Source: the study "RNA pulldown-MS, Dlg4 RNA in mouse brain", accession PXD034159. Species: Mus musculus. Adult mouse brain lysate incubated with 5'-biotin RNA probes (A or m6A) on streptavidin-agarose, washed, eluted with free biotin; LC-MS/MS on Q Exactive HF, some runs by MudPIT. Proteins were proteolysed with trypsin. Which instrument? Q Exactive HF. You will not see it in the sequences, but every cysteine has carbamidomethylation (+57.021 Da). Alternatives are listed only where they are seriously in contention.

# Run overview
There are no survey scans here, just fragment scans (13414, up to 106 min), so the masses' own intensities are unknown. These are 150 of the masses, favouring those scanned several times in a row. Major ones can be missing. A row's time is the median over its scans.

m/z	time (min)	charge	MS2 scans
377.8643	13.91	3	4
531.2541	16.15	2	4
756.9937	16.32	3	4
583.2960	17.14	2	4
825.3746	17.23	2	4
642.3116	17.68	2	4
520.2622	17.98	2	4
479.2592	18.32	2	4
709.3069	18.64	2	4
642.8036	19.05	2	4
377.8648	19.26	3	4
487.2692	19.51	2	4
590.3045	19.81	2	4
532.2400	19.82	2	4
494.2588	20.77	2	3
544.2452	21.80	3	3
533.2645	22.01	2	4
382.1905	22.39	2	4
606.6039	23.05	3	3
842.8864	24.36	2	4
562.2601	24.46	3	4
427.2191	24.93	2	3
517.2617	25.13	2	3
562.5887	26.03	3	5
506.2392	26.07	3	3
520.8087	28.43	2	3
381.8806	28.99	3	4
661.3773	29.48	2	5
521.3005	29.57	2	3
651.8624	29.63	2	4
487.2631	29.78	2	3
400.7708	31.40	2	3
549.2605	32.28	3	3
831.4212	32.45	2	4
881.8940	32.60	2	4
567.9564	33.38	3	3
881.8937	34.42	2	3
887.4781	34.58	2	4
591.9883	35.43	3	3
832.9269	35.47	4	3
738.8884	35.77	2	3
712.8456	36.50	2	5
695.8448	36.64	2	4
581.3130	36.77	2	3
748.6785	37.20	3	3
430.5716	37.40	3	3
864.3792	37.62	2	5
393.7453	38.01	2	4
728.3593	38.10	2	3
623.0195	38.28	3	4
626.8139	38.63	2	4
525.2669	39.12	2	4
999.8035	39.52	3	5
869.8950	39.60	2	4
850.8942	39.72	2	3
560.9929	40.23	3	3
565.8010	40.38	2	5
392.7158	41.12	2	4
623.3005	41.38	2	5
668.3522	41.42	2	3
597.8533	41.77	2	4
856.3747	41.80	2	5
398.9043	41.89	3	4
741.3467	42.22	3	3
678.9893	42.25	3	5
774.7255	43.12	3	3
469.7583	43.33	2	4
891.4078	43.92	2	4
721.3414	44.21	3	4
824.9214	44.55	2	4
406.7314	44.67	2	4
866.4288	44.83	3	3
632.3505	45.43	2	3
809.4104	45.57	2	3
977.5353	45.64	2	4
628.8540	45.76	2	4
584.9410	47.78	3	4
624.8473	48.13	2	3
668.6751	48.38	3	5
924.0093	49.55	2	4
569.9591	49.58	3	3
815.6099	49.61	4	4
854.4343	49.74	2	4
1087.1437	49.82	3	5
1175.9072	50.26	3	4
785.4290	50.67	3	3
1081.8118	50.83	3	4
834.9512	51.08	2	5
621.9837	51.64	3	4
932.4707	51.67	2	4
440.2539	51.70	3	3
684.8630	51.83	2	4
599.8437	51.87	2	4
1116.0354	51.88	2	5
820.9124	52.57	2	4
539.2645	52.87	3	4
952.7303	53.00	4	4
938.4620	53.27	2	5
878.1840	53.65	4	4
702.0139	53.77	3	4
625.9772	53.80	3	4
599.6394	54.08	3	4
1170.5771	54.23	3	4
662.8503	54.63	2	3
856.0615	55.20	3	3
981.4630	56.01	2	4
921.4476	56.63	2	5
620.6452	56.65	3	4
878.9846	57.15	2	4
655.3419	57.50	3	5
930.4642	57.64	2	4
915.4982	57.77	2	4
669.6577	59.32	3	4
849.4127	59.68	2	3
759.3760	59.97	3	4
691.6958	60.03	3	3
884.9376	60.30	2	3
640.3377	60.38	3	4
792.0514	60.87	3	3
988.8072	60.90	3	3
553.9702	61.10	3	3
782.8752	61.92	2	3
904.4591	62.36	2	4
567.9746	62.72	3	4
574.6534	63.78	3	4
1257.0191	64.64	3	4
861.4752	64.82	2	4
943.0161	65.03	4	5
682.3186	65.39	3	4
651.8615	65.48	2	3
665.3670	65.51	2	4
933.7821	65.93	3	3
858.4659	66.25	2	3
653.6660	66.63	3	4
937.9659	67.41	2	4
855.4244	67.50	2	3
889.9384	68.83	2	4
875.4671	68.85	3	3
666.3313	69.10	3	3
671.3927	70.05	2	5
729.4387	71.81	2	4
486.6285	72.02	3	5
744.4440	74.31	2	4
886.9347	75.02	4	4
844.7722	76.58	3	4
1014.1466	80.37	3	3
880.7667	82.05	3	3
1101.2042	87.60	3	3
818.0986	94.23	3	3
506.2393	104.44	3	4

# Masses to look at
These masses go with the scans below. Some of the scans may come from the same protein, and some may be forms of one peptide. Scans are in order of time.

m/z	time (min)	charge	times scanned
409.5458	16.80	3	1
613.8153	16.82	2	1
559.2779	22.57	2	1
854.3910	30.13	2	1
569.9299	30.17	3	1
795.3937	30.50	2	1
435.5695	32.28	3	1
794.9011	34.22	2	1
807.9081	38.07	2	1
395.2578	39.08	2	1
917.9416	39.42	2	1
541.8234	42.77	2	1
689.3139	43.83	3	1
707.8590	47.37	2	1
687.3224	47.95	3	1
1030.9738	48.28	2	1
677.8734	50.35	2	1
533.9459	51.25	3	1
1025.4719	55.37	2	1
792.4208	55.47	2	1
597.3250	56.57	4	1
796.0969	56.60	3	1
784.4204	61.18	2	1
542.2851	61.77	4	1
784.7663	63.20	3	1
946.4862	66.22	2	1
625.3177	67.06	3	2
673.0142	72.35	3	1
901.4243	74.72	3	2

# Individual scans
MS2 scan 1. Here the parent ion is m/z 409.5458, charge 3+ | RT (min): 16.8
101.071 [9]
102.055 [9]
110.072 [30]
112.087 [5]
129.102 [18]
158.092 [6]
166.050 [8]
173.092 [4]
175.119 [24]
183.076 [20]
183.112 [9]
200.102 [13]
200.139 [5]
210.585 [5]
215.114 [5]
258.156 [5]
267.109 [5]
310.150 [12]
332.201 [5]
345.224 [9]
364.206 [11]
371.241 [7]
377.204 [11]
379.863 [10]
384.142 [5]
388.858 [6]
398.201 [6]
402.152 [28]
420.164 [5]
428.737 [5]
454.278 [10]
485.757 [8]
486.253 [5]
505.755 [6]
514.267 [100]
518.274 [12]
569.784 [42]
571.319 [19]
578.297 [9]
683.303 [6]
Peptide call: AQGNERPELGR
Estimated probability: 99%
Source protein: Ankyrin repeat domain-containing protein 63 (Ankrd63, A2ARS0)
Interpreted peaks: y9++ 514.267; y10-NH3++ 569.784; y1 175.119; b2-NH3 183.076; y5 571.319; b2 200.102; y10++ 578.297; Q immonium 101.071; E immonium 102.055; y3 345.224; y8++ 485.757; y9-NH3++ 505.755; y1-NH3 158.092; y7++ 428.737; R-NH3 immonium 112.087; y2-NH3 215.114

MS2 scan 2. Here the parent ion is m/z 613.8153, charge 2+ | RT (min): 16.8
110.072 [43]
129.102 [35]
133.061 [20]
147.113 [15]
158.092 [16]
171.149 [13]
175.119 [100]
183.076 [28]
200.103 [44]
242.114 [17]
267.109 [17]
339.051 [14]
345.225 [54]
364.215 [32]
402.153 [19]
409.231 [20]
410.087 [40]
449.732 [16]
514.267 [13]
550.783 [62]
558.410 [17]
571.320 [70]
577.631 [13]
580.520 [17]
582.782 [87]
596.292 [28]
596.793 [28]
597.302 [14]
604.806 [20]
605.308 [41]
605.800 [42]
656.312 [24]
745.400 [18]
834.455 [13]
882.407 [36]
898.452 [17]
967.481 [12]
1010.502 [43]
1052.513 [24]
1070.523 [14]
The same neutral mass as scan 1, at another charge and at about the same time. Shared peaks include scan 1's b2, y1, y3, y5 and y9++.
Peptide call: AQGNERPELGR
Estimated probability: 99%
Source protein: Ankyrin repeat domain-containing protein 63 (Ankrd63, A2ARS0)
Interpreted peaks: y1 175.119; y5 571.320; y3 345.225; b2 200.103; y9-NH3 1010.502; precursor-NH3++ 605.308; b8 882.407; y6++ 364.215; b2-NH3 183.076; b10 1052.513; b6 656.312; precursor-H2O++ 604.806; y1-NH3 158.092; y9++ 514.267

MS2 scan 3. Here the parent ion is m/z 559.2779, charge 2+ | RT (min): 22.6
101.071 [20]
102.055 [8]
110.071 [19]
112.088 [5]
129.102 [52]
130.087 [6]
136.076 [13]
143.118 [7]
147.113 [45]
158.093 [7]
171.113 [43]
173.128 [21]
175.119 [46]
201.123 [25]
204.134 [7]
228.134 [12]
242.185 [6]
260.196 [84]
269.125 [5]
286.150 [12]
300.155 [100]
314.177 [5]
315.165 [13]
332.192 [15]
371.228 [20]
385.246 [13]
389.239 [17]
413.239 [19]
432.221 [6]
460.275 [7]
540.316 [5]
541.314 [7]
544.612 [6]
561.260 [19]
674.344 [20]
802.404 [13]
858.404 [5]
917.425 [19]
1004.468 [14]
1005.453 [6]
Peptide call: LSDQLEEQR
Estimated probability: 99%
Source protein: Nesprin-1 (Syne1, Q6ZWR6)
Interpreted peaks: y1 175.119; b2 201.123; a2 173.128; y5 674.344; Q immonium 101.071; y7 917.425; y4 561.260; y8 1004.468; y6 802.404; y2-NH3 286.150; E immonium 102.055; y1-NH3 158.093; y3 432.221; R-NH3 immonium 112.088

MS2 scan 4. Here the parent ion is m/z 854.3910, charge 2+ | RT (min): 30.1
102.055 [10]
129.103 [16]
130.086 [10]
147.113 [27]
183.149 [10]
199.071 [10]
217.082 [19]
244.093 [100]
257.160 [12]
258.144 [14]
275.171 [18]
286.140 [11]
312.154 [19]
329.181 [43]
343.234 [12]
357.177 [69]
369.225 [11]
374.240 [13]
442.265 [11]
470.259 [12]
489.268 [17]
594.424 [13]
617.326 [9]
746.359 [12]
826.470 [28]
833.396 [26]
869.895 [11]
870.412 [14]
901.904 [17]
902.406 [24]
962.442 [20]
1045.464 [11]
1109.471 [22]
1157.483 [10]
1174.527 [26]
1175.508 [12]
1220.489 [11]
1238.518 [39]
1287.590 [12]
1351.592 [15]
Peptide call: GDALIEM(+15.99)ESEQDVQK
Estimated probability: 99%
Source protein: G-rich sequence factor 1 (Grsf1, Q8C5Q4)
Interpreted peaks: b3 244.093; b4 357.177; a4 329.181; y10 1238.518; y1 147.113; y10-CH4SO 1174.527; y7 833.396; y9 1109.471; y8 962.442; internal ES 217.082; y2 275.171; y4 489.268; y1-H2O 129.103; y11 1351.592; y2-NH3 258.144; y3 374.240; y6 746.359; y2-H2O 257.160; b5 470.259; a5 442.265; E immonium 102.055; y1-NH3 130.086; internal ES-H2O 199.071; y5 617.326

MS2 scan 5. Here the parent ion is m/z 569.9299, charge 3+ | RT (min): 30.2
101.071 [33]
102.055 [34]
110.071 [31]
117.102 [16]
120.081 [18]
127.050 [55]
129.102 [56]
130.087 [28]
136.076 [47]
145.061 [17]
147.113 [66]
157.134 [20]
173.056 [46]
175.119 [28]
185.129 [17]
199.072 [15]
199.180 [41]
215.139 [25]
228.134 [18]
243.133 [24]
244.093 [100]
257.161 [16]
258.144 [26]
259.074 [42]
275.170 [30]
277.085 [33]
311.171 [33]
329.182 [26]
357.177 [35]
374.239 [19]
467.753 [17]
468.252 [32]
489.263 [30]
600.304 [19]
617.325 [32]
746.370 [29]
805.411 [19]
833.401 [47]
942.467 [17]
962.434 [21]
The same neutral mass as scan 4, in a different charge state and at about the same time. Shared peaks include that scan's y1, y2, y3, y4, y5, y6, y7 and y8.
Peptide call: GDALIEM(+15.99)ESEQDVQK
Estimated probability: 99%
Source protein: G-rich sequence factor 1 (Grsf1, Q8C5Q4)
Interpreted peaks: b3 244.093; y1 147.113; y1-H2O 129.102; y7 833.401; b2 173.056; internal EM(+15.99)-H2O 259.074; b4 357.177; E immonium 102.055; internal EM(+15.99) 277.085; Q immonium 101.071; y5 617.325; y2 275.170; y4 489.263; y6 746.370; y1-NH3 130.087; y2-NH3 258.144; a4 329.182; internal IE-CO 215.139; internal IE 243.133; y8 962.434; internal AL-CO 157.134; y5-NH3 600.304; y3 374.239; internal VQ 228.134; internal AL 185.129; a2 145.061; y2-H2O 257.161

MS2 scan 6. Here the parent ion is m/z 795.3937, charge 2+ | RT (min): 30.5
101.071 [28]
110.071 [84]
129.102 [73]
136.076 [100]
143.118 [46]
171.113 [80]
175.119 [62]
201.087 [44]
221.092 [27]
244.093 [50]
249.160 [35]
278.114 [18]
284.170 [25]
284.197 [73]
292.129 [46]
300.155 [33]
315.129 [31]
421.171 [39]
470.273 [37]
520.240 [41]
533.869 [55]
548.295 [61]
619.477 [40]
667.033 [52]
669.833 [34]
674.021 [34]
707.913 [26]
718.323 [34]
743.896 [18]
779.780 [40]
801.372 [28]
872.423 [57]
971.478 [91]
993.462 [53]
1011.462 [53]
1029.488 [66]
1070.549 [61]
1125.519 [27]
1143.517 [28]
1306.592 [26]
Peptide call: GYAEVVVASEN(+0.98)SVHK
Estimated probability: 98%
Source protein: Cleavage and polyadenylation specificity factor subunit 7 (Cpsf7, Q8BTV2)
Interpreted peaks: Y immonium 136.076; y9 971.478; H immonium 110.071; y1-H2O 129.102; y10 1070.549; b3 292.129; b5 520.240; b4 421.171; y4 470.273; internal AEV 300.155; y7 801.372; b2 221.092; y2 284.170

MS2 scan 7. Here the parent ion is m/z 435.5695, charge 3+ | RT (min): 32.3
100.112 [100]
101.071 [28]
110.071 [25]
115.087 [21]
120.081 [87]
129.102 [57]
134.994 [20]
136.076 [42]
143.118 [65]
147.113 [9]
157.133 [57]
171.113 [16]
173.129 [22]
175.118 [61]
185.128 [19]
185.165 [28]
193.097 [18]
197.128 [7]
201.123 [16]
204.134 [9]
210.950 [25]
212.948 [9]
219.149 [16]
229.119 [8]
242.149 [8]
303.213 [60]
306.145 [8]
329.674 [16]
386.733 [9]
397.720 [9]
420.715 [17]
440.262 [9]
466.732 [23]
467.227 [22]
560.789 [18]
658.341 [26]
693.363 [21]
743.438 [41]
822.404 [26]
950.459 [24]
Peptide call: LAGIQEFQDKR
Estimated probability: 99%
Source protein: Synaptojanin-1 (Synj1, Q8CHC4)
Interpreted peaks: F immonium 120.081; y1 175.118; y2 303.213; a2 157.133; Q immonium 101.071; y6 822.404; y7 950.459; y7-H2O++ 466.732; y7-NH3++ 467.227; y5 693.363; b2 185.128; y9++ 560.789; b3 242.149

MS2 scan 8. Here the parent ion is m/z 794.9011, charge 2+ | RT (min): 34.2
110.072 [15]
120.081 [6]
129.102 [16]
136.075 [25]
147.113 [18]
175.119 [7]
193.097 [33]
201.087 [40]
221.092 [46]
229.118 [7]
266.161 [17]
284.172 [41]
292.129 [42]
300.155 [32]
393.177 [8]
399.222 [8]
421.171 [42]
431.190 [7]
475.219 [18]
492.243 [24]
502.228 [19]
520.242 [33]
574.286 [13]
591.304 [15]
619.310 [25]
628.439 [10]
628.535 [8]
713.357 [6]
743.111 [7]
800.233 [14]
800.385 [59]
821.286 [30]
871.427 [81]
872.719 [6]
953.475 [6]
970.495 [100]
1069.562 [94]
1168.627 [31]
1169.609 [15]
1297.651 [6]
Compared with scan 6, this peptide measures about 0.99 Da lighter. The peaks in common include scan 6's b2, b3, b4, b5 and y2. Moved by the same mass: that scan's y7 to 800.385, y9 to 970.495, y10 to 1069.562.
Peptide call: GYAEVVVASENSVHK
Estimated probability: 99%
Source protein: Cleavage and polyadenylation specificity factor subunit 7 (Cpsf7, Q8BTV2)
Interpreted peaks: y9 970.495; y10 1069.562; y8 871.427; y7 800.385; b2 221.092; b4 421.171; b3 292.129; y2 284.172; internal AE 201.087; b5 520.242; a2 193.097; internal AEV 300.155; y11 1168.627; b6 619.310; Y immonium 136.075; a5 492.243; b5-H2O 502.228; y1 147.113; y2-H2O 266.161; y1-H2O 129.102; H immonium 110.072; a4 393.177; internal AEVV 399.222; internal EV 229.118; y9-NH3 953.475; y6 713.357

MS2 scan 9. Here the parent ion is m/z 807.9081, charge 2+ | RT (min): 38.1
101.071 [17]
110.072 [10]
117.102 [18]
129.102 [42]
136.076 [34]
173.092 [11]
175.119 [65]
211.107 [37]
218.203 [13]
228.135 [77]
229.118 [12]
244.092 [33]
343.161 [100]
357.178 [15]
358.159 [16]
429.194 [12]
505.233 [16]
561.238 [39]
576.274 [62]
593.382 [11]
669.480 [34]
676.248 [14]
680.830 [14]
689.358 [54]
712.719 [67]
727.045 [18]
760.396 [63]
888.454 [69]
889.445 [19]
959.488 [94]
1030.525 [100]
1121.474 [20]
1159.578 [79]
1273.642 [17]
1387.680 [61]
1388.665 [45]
Peptide call: VQDLEAAQALAQSDR
Estimated probability: 99%
Source protein: Unconventional myosin-Vb (Myo5b, P21271)
Interpreted peaks: y10 1030.525; b3 343.161; y9 959.488; y11 1159.578; b2 228.135; y8 888.454; y1 175.119; y7 760.396; y5 576.274; y13 1387.680; y6 689.358; b2-NH3 211.107; internal QD 244.092; Q immonium 101.071; y4 505.233; internal DLE 358.159; internal QDL 357.178; internal DL 229.118

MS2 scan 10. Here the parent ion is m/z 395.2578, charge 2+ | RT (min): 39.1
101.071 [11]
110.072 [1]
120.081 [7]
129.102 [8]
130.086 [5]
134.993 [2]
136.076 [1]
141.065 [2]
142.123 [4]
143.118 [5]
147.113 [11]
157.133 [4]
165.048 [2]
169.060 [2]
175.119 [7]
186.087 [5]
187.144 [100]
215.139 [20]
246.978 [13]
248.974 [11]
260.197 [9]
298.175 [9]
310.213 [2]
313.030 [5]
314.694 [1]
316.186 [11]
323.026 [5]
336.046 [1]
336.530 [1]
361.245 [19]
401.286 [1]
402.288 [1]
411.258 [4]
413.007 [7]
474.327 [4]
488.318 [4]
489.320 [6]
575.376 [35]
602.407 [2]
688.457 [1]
Peptide call: TITITLK
Estimated probability: 99%
Source protein: Synaptojanin-1 (Synj1, Q8CHC4)
Interpreted peaks: a2 187.144; y5 575.376; b2 215.139; y3 361.245; y1 147.113; b3 316.186; y2 260.197; b3-H2O 298.175; y1-H2O 129.102; y1-NH3 130.086; b4-H2O 411.258; y4 474.327; y6 688.457

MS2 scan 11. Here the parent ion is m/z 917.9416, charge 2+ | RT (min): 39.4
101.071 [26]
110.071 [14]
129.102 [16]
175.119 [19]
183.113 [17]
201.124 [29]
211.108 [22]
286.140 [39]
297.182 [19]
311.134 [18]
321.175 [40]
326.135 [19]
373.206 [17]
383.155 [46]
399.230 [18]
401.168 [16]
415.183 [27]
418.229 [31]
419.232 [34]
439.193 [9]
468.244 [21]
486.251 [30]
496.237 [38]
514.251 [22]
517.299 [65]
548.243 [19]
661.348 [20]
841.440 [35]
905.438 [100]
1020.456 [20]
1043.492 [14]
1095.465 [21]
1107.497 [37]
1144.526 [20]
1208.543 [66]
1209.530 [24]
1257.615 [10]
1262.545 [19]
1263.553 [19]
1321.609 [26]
Peptide call: EVDGLLTSDPM(+15.99)GSPVSSK
Estimated probability: 99%
Source protein: Ataxin-2-like protein (Atxn2l, Q7TQH0)
Interpreted peaks: y9 905.438; y12 1208.543; y5 517.299; b4-H2O 383.155; y3 321.175; internal DGL 286.140; b5-H2O 496.237; y11 1107.497; y9-CH4SO 841.440; a5 486.251; a2 201.124; y13 1321.609; b5 514.251; b2-H2O 211.108; y10 1020.456; y7 661.348; b3-H2O 326.135; b4 401.168; y1-H2O 129.102; y11-CH4SO 1043.492

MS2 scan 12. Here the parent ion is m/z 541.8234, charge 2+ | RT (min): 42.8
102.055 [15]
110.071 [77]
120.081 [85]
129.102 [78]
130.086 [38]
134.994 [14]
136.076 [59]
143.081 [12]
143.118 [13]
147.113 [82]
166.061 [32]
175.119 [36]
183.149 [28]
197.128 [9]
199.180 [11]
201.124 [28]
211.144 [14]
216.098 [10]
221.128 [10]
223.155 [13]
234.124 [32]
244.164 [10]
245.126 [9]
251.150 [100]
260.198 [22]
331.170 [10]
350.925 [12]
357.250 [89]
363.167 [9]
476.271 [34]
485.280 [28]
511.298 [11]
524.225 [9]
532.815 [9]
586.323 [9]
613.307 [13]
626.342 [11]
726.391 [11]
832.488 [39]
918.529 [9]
Peptide call: LHTNFLPLK
Estimated probability: 99%
Source protein: GTP-binding protein 10 (Gtpbp10, Q8K013)
Interpreted peaks: b2 251.150; y3 357.250; F immonium 120.081; y1 147.113; y1-H2O 129.102; H immonium 110.071; y7 832.488; y1-NH3 130.086; y8-H2O++ 476.271; internal LP-CO 183.149; y8++ 485.280; y2 260.198; internal LP 211.144; a2 223.155; b5 613.307; b6 726.391; internal TN 216.098; precursor-H2O++ 532.815; b8-H2O 918.529; internal TNF 363.167

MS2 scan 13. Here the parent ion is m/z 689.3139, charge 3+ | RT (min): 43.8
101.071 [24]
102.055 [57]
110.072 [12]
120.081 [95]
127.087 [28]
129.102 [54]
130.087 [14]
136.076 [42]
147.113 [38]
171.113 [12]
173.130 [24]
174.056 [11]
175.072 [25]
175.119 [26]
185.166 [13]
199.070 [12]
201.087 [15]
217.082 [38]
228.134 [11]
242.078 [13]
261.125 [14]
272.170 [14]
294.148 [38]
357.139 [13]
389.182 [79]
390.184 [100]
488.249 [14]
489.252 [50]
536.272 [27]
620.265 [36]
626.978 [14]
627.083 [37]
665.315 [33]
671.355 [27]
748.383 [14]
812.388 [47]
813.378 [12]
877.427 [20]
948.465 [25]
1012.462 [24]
Peptide call: DSGPPPSTVSEAEFEEIM(+15.99)K
Estimated probability: 90%
Source protein: Cleavage and polyadenylation specificity factor subunit 7 (Cpsf7, Q8BTV2)
Interpreted peaks: F immonium 120.081; E immonium 102.055; y1-H2O 129.102; y6 812.388; y1 147.113; y2 294.148; b7-H2O 620.265; y5 665.315; y4 536.272; a2 175.072; y8-CH4SO 948.465; y8 1012.462; y7-CH4SO 877.427; y6-CH4SO 748.383; y1-NH3 130.087; b3-H2O 242.078; b4 357.139

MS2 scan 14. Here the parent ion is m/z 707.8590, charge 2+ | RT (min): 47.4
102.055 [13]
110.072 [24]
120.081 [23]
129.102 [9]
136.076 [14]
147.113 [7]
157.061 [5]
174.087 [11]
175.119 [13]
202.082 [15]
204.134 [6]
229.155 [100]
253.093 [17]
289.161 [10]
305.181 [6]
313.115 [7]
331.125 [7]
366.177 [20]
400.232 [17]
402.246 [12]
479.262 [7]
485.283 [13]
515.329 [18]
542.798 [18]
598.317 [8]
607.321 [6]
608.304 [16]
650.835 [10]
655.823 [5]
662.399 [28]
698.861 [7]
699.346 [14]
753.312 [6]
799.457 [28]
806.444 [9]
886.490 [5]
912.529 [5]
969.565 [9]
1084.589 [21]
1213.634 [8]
Peptide call: NSEN(+0.98)GIHFLLNR
Estimated probability: 99%
Source protein: G-rich sequence factor 1 (Grsf1, Q8C5Q4)
Interpreted peaks: y5 662.399; y6 799.457; H immonium 110.072; F immonium 120.081; y9 1084.589; y9++ 542.798; y4 515.329; y6++ 400.232; b2 202.082; precursor-NH3++ 699.346; y1 175.119; E immonium 102.055; y8++ 485.283; y3 402.246; a2 174.087; y2 289.161; y11++ 650.835; y8 969.565; y10-H2O++ 598.317; y10 1213.634; b3 331.125; b3-H2O 313.115; y10++ 607.321; b7 753.312

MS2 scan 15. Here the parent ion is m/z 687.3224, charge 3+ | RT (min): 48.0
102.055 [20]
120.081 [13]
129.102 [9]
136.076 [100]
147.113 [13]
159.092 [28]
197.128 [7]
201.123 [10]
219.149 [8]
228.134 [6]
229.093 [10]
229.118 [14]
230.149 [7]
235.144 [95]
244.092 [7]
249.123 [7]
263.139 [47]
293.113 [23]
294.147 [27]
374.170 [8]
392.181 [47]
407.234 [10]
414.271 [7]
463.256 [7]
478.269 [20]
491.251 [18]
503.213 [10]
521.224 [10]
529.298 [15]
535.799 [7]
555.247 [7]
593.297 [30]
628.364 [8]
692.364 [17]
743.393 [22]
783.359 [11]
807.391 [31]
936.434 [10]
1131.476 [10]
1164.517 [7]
Peptide call: YVEVYEINNEDVDALM(+15.99)K
Estimated probability: 99%
Source protein: G-rich sequence factor 1 (Grsf1, Q8C5Q4)
Interpreted peaks: Y immonium 136.076; a2 235.144; b3 392.181; b2 263.139; y7 807.391; y5 593.297; y2 294.147; internal YE 293.113; y7-CH4SO 743.393; y4 478.269; E immonium 102.055; b4 491.251; y6 692.364; y5-CH4SO 529.298; internal VE 229.118; y1 147.113; b6 783.359; internal NN 229.093; internal EVYE 521.224; y3 407.234; internal VE-CO 201.123; y8 936.434; y1-H2O 129.102; b3-H2O 374.170; y6-CH4SO 628.364; a4 463.256; internal NE 244.092; y4-CH4SO 414.271; y2-CH4SO 230.149; y10 1164.517; internal IN 228.134

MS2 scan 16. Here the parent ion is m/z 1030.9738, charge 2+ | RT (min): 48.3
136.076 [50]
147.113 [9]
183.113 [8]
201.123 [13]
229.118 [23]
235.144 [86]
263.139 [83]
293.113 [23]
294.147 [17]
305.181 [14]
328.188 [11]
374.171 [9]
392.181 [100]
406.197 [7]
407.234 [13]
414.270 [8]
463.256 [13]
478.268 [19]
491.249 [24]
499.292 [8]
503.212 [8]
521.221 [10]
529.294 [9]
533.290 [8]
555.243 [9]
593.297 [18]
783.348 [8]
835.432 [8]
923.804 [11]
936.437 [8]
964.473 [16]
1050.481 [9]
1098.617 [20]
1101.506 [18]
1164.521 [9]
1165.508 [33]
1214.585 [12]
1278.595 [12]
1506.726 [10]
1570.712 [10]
Relative to scan 15, this peptide measures about 0.99 Da heavier. The peaks in common include that scan's b4, b6, y1, y2, y3, y4, y5 and y8. Shifted by that mass: that scan's y10 to 1165.508.
Peptide call: YVEVYEIN(+0.98)NEDVDALM(+15.99)K
Estimated probability: 90%
Not ruled out: YVEVYEINN(+0.98)EDVDALM(+15.99)K (prob. 5%)
Source protein: G-rich sequence factor 1 (Grsf1, Q8C5Q4)
Interpreted peaks (first sequence): b3 392.181; a2 235.144; b2 263.139; Y immonium 136.076; y10 1165.508; b4 491.249; internal VE 229.118; internal YE 293.113; y4 478.268; y5 593.297; y10-CH4SO 1101.506; y2 294.147; a4 463.256; internal VE-CO 201.123; y3 407.234; y11 1278.595; y11-CH4SO 1214.585; internal VEV 328.188; internal EVYE 521.221; y13 1570.712; y1 147.113; y9 1050.481; b3-H2O 374.171; y4-CH4SO 414.270; y8 936.437; b6 783.348; internal YEI 406.197

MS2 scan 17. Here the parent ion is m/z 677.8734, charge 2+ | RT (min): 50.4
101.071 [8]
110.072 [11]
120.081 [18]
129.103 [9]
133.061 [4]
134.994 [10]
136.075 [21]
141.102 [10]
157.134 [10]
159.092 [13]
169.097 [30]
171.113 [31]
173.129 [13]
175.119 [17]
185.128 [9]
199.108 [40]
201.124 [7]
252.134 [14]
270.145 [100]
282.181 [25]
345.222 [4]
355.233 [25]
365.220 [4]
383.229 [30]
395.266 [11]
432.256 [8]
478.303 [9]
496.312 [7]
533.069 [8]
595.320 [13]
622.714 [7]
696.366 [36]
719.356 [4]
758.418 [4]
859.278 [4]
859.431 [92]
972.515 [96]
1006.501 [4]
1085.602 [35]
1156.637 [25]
Peptide call: TPAILYTYSGLR
Estimated probability: 99%
Source protein: Cleavage and polyadenylation specificity factor subunit 7 (Cpsf7, Q8BTV2)
Interpreted peaks: b3 270.145; y8 972.515; y7 859.431; b2 199.108; y6 696.366; y9 1085.602; a2 171.113; b4 383.229; internal PA 169.097; y10 1156.637; internal PAI 282.181; a4 355.233; Y immonium 136.075; y1 175.119; b3-H2O 252.134; y5 595.320; internal PAIL 395.266; internal PA-CO 141.102; internal AI-CO 157.134; b5-H2O 478.303; internal AI 185.128; y4 432.256; b5 496.312; b4-H2O 365.220; y3 345.222

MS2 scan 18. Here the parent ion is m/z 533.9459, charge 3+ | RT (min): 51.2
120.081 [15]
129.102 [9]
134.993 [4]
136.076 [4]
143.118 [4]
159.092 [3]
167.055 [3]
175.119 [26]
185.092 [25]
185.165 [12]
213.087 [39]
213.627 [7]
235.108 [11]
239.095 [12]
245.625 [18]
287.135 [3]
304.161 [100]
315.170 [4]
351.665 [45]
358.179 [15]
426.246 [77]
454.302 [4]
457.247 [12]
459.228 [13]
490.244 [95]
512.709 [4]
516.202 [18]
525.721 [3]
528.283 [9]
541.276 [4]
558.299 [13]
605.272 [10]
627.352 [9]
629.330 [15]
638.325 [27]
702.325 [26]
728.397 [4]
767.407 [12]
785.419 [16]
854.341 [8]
Peptide call: TPLM(+15.99)VAVGLPDPAM(+15.99)R
Estimated probability: 99%
Source protein: Ankyrin repeat domain-containing protein 63 (Ankrd63, A2ARS0)
Interpreted peaks: y4 490.244; y4-CH4SO 426.246; y6++ 351.665; y6-CH4SO 638.325; y6 702.325; y1 175.119; y4++ 245.625; b8 785.419; b6 629.330; internal PLM(+15.99) 358.179; b4 459.228; b5 558.299; b8-H2O 767.407; internal PLM(+15.99)V 457.247; y5 605.272; internal PLM(+15.99)VAV 627.352; internal PLM(+15.99)VA 528.283; y4-CH4SO++ 213.627; b7 728.397; y5-CH4SO 541.276

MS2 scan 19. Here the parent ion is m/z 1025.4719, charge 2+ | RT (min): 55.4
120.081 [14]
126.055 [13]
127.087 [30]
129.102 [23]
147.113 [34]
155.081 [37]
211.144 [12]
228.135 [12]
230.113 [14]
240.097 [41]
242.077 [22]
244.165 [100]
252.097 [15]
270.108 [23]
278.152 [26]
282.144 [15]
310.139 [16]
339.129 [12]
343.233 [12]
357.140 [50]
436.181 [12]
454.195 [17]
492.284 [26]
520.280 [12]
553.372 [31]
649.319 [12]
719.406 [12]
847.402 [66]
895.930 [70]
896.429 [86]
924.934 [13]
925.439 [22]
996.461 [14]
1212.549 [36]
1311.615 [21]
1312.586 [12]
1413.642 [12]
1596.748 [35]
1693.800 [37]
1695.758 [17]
Against scan 13, this peptide measures about 15.99 Da lighter. Shared peaks include scan 13's b4 and y1. Moved by the same mass: that scan's y2 to 278.152, y4 to 520.280, y5 to 649.319, y8 to 996.461.
Peptide call: DSGPPPSTVSEAEFEEIMK
Estimated probability: 99%
Source protein: Cleavage and polyadenylation specificity factor subunit 7 (Cpsf7, Q8BTV2)
Interpreted peaks: y16++ isotope 896.429; y16++ 895.930; y15++ 847.402; b4 357.140; y15 1693.800; internal GP 155.081; y10 1212.549; y14 1596.748; y1 147.113; internal GP-CO 127.087; y2 278.152; y1-H2O 129.102; b3-H2O 242.077; y11 1311.615; b5 454.195; internal PPS 282.144; F immonium 120.081; y8 996.461; y5 649.319; b4-H2O 339.129; b5-H2O 436.181; y4 520.280

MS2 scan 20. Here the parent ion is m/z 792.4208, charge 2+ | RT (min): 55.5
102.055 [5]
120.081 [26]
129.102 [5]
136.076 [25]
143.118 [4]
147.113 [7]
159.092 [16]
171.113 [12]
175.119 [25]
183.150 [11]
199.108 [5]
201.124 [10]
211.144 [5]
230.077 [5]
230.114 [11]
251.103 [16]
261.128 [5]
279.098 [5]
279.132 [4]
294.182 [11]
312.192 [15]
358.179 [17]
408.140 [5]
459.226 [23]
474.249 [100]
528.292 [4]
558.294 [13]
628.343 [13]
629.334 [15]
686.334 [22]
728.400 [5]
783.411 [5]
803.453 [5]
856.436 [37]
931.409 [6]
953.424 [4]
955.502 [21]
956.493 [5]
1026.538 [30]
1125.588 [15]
Compared with scan 18, the neutral mass is about 15.99 Da lighter. The peaks in common include scan 18's b4, b5, b6, b7 and y1. Moved by the same mass: that scan's y4 to 474.249, y6 to 686.334.
Peptide call: TPLM(+15.99)VAVGLPDPAMR
Estimated probability: 99%
Source protein: Ankyrin repeat domain-containing protein 63 (Ankrd63, A2ARS0)
Interpreted peaks: y4 474.249; y8 856.436; y10 1026.538; y1 175.119; b4 459.226; y6 686.334; y9 955.502; internal PLM(+15.99) 358.179; b3 312.192; b6 629.334; b5 558.294; a2 171.113; b3-H2O 294.182; internal PL-CO 183.150; internal LM(+15.99) 261.128; b7 728.400; internal PL 211.144; b2 199.108; precursor-H2O++ 783.411

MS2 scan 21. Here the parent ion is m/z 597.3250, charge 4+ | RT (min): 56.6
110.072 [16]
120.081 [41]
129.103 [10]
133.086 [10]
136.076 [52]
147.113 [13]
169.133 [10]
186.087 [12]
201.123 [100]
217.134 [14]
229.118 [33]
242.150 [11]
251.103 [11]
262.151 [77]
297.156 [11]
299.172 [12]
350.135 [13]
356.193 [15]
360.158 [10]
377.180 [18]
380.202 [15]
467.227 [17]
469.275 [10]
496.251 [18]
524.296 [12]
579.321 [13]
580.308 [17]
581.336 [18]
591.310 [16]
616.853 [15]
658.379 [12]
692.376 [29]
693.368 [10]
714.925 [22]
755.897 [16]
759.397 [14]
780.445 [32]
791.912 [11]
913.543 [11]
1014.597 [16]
Peptide call: VSHATPVIADYAFTTLRPELGK
Estimated probability: 90%
Source protein: GTP-binding protein 10 (Gtpbp10, Q8K013)
Interpreted peaks: Y immonium 136.076; F immonium 120.081; b7 692.376; y10++ 581.336; b5 496.251; y9 1014.597; y13++ 755.897; H immonium 110.072; y11++ 616.853; y1 147.113; internal ADY 350.135; y8 913.543; b6++ 297.156; y1-H2O 129.103

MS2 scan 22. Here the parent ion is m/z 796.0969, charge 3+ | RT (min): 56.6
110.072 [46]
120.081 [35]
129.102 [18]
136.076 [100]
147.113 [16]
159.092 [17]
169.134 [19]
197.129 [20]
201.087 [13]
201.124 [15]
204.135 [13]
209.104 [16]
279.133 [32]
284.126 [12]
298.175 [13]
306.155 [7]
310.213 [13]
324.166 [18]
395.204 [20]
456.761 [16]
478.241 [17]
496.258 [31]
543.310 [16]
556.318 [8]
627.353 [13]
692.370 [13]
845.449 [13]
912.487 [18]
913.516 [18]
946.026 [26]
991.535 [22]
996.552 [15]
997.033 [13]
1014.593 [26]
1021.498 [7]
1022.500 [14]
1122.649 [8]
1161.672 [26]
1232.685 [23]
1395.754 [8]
The same neutral mass as scan 21, in a different charge state and at about the same time. The peaks in common include that scan's b5, b7, y1 and y9.
Peptide call: VSHATPVIADYAFTTLRPELGK
Estimated probability: 99%
Source protein: GTP-binding protein 10 (Gtpbp10, Q8K013)
Interpreted peaks: Y immonium 136.076; H immonium 110.072; F immonium 120.081; b5 496.258; y10 1161.672; y9 1014.593; y17++ 946.026; y11 1232.685; b10 991.535; internal PV 197.129; b4 395.204; internal PV-CO 169.134; y1-H2O 129.102; b3 324.166; b5-H2O 478.241; y5 543.310; internal HA 209.104; y1 147.113; y18++ 996.552; internal TPV 298.175; b7 692.370; y2 204.135; internal PVI 310.213; y12 1395.754; b3-H2O 306.155

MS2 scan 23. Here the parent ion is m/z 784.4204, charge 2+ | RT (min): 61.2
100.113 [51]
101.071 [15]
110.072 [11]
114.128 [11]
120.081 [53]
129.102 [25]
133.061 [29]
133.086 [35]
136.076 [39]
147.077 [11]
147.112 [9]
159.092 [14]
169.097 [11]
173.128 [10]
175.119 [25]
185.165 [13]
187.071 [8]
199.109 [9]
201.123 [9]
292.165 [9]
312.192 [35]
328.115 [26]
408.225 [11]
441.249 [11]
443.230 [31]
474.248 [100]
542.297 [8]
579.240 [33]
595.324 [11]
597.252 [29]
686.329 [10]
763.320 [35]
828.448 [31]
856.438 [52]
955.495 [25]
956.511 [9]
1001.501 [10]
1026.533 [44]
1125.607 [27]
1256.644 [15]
Compared with scan 20, the neutral mass is about 16.00 Da lighter. Shared peaks include that scan's b2, b3, y1, y4, y6, y8, y9 and y10. Moved by the same mass: scan 20's b4 to 443.230, b5 to 542.297.
Peptide call: TPLMVAVGLPDPAMR
Estimated probability: 99%
Source protein: Ankyrin repeat domain-containing protein 63 (Ankrd63, A2ARS0)
Interpreted peaks: y4 474.248; y8 856.438; y10 1026.533; b3 312.192; b4 443.230; y11 1125.607; y1 175.119; y9 955.495; y12 1256.644; b6-H2O 595.324; internal PA 169.097; internal PLMV 441.249; y6 686.329; b2 199.109; b5 542.297

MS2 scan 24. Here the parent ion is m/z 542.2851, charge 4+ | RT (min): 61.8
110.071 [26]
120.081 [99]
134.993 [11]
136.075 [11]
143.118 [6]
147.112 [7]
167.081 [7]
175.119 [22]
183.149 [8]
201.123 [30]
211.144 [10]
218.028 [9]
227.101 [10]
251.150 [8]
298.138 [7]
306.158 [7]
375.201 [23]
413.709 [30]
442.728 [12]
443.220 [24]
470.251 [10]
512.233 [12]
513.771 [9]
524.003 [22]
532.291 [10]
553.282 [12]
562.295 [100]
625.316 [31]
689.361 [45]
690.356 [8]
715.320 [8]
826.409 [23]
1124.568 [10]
Peptide call: LPEAVDFGTLPSLHFVHMR
Estimated probability: 99%
Source protein: G-rich sequence factor 1 (Grsf1, Q8C5Q4)
Interpreted peaks: y9++ 562.295; F immonium 120.081; y5 689.361; b6 625.316; y6++ 413.709; internal SL 201.123; H immonium 110.071; y3 443.220; y6 826.409; y9+++ 375.201; y1 175.119; y9-H2O++ 553.282; internal PEAVD 512.233; y7++ 470.251; b2 211.144; internal PE 227.101; y8++ 513.771; a2 183.149; internal LH 251.150; y2 306.158; internal PEA 298.138

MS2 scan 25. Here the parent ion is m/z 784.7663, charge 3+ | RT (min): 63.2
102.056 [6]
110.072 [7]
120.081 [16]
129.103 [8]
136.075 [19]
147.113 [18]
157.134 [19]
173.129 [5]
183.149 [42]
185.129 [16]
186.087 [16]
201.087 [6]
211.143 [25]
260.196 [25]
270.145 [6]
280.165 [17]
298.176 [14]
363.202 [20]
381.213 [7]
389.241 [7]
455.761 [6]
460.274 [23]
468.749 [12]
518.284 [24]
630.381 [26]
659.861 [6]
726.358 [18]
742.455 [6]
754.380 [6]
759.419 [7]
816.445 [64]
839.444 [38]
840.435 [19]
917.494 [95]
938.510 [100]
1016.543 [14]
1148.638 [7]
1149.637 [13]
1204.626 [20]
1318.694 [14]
Peptide call: ALEFQHIVPISTVTGEGIAELK
Estimated probability: 99%
Source protein: GTP-binding protein 10 (Gtpbp10, Q8K013)
Interpreted peaks: b8 938.510; y9 917.494; y8 816.445; internal PI-CO 183.149; b7 839.444; y6 630.381; y2 260.196; internal PI 211.143; b9++ 518.284; y4 460.274; y12 1204.626; a2 157.134; b6 726.358; y1 147.113; internal PIS-H2O 280.165; b2 185.129; F immonium 120.081; internal PIS 298.176; y1-H2O 129.103; y7 759.419; b10 1148.638; H immonium 110.072; y3 389.241; internal AE 201.087; b12-H2O++ 659.861; E immonium 102.056

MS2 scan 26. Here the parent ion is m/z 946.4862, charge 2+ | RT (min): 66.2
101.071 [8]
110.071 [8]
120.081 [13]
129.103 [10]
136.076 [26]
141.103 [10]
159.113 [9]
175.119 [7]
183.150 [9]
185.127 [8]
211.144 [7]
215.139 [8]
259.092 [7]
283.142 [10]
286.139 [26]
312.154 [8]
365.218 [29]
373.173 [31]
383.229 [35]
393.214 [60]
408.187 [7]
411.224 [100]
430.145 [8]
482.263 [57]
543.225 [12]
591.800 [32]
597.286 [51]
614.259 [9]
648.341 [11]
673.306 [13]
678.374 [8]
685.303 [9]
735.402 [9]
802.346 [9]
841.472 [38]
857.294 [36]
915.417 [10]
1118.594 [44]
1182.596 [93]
Peptide call: (-17.03)-QISVADLPGLIEGAHM(+15.99)NK
Estimated probability: 90%
Source protein: GTP-binding protein 10 (Gtpbp10, Q8K013)
Interpreted peaks: b4 411.224; y11 1182.596; b4-H2O 393.214; b5 482.263; b6 597.286; y11-CH4SO 1118.594; a4 383.229; y11++ 591.800; internal SVAD 373.173; internal VAD 286.139; y6 673.306; y12++ 648.341; y1-H2O 129.103; internal LP-CO 183.150; y7 802.346; H immonium 110.071; b3 312.154; Q immonium 101.071; internal LP 211.144; y3 408.187

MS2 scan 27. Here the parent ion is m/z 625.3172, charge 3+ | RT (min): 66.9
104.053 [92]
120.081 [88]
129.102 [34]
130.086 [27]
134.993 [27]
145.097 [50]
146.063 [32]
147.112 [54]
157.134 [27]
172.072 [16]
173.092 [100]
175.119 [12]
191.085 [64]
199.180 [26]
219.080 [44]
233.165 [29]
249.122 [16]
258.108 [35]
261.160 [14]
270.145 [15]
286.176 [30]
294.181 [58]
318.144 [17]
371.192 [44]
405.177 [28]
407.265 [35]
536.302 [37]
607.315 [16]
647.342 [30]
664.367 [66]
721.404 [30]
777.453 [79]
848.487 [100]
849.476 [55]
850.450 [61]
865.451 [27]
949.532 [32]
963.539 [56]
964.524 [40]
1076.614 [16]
Peptide call: unassigned

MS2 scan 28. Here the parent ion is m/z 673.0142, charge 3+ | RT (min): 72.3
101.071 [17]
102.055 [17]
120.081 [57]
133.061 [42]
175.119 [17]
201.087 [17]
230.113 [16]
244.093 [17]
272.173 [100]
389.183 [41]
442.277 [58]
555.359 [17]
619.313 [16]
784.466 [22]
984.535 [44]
Peptide call: ENLEDAFTIAETQLGIPR
Estimated probability: 90%
Source protein: Nesprin-1 (Syne1, Q6ZWR6)
Interpreted peaks: y2 272.173; y4 442.277; F immonium 120.081; y9 984.535; y7 784.466; y5 555.359; a1 102.055; internal AE 201.087; y1 175.119; b2 244.093; Q immonium 101.071; internal TQ 230.113

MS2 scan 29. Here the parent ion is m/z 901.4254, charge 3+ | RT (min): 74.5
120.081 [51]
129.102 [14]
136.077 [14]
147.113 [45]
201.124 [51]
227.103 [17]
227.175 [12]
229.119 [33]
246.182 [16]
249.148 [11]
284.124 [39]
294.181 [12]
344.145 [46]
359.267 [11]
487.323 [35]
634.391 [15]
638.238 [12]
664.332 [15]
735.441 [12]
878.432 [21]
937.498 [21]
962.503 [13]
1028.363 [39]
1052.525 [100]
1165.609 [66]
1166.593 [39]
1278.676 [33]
Peptide call: DLDFM(+15.99)QDM(+15.99)PEGLLLDSDTFGALVK
Estimated probability: 99%
Source protein: Phosphatidylinositol 4-phosphate 5-kinase type-1 gamma (Pip5k1c, O70161)
Interpreted peaks: y10 1052.525; y11 1165.609; a2 201.124; F immonium 120.081; b3 344.145; y1 147.113; b8 1028.363; internal PEG 284.124; y5 487.323; b2 229.119; y12 1278.676; y9 937.498; internal PE 227.103; y2 246.182; y6 634.391; y1-H2O 129.102; y7 735.441; b5 638.238; internal LL 227.175; y3 359.267

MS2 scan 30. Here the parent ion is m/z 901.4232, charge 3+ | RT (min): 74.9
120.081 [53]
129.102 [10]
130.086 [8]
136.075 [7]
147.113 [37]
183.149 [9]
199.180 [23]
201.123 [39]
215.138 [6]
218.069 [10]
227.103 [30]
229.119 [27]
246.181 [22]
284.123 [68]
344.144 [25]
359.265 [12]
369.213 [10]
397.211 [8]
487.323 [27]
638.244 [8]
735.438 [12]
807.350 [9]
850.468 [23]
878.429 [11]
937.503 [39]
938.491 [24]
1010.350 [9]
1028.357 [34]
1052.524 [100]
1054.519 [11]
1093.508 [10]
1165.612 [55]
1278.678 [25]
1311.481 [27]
Same precursor as scan 29 and at about the same time. The peaks in common include that scan's y2, y3, y5, y7, y9, y10, y11 and y12.
Peptide call: DLDFM(+15.99)QDM(+15.99)PEGLLLDSDTFGALVK
Estimated probability: 99%
Source protein: Phosphatidylinositol 4-phosphate 5-kinase type-1 gamma (Pip5k1c, O70161)
Interpreted peaks: y10 1052.524; internal PEG 284.123; y11 1165.612; F immonium 120.081; y9 937.503; a2 201.123; y1 147.113; b8 1028.357; internal PE 227.103; b11 1311.481; b2 229.119; y5 487.323; b3 344.144; y12 1278.678; y8 850.468; y2 246.181; y7 735.438; y3 359.265; y1-H2O 129.102; b8-H2O 1010.350; y1-NH3 130.086; internal PEGL 397.211; b5 638.244

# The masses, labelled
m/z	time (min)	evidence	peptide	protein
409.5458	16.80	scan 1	AQGNERPELGR	Ankrd63
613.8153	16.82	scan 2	AQGNERPELGR	Ankrd63
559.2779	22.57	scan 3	LSDQLEEQR	Syne1
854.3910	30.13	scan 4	GDALIEM(+15.99)ESEQDVQK	Grsf1
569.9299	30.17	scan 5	GDALIEM(+15.99)ESEQDVQK	Grsf1
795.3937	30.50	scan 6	GYAEVVVASEN(+0.98)SVHK	Cpsf7
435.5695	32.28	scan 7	LAGIQEFQDKR	Synj1
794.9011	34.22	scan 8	GYAEVVVASENSVHK	Cpsf7
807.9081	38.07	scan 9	VQDLEAAQALAQSDR	Myo5b
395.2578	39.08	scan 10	TITITLK	Synj1
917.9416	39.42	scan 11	EVDGLLTSDPM(+15.99)GSPVSSK	Atxn2l
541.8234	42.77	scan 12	LHTNFLPLK	Gtpbp10
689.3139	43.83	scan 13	DSGPPPSTVSEAEFEEIM(+15.99)K	Cpsf7
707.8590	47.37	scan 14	NSEN(+0.98)GIHFLLNR	Grsf1
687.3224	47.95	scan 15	YVEVYEINNEDVDALM(+15.99)K	Grsf1
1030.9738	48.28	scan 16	YVEVYEIN(+0.98)NEDVDALM(+15.99)K (site uncertain)	Grsf1
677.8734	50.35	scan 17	TPAILYTYSGLR	Cpsf7
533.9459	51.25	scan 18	TPLM(+15.99)VAVGLPDPAM(+15.99)R	Ankrd63
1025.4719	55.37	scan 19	DSGPPPSTVSEAEFEEIMK	Cpsf7
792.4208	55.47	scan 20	TPLM(+15.99)VAVGLPDPAMR	Ankrd63
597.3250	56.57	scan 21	VSHATPVIADYAFTTLRPELGK	Gtpbp10
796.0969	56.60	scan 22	VSHATPVIADYAFTTLRPELGK	Gtpbp10
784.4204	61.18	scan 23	TPLMVAVGLPDPAMR	Ankrd63
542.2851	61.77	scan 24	LPEAVDFGTLPSLHFVHMR	Grsf1
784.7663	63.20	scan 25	ALEFQHIVPISTVTGEGIAELK	Gtpbp10
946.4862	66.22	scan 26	(-17.03)-QISVADLPGLIEGAHM(+15.99)NK	Gtpbp10
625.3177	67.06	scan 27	unlabelled	-
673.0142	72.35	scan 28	ENLEDAFTIAETQLGIPR	Syne1
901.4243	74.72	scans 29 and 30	DLDFM(+15.99)QDM(+15.99)PEGLLLDSDTFGALVK	Pip5k1c

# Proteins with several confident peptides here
- Scans 1, 2, 18, 20 and 23: 2 peptides of Ankyrin repeat domain-containing protein 63 (Ankrd63, A2ARS0). These scans cover residues 49-63 and 255-265 of its 390 residues.
- Scans 3 and 28: 2 peptides of Nesprin-1 (Syne1, Q6ZWR6). These scans cover residues 237-254 and 6081-6089 of its 8799 residues.
- Scans 4, 5, 14, 15, 16 and 24: 4 peptides of G-rich sequence factor 1 (Grsf1, Q8C5Q4). These scans cover residues 176-187, 193-207, 220-236 and 387-405 of its 479 residues.
- Scans 6, 8, 13, 17 and 19: 3 peptides of Cleavage and polyadenylation specificity factor subunit 7 (Cpsf7, Q8BTV2). These scans cover residues 67-78, 126-140 and 324-342 of its 471 residues.
- Scans 7 and 10: 2 peptides of Synaptojanin-1 (Synj1, Q8CHC4). These scans cover residues 568-578 and 963-969 of its 1574 residues.
- Scans 12, 21, 22, 25 and 26: 4 peptides of GTP-binding protein 10 (Gtpbp10, Q8K013). These scans cover residues 127-135, 168-189, 197-214 and 315-336 of its 366 residues.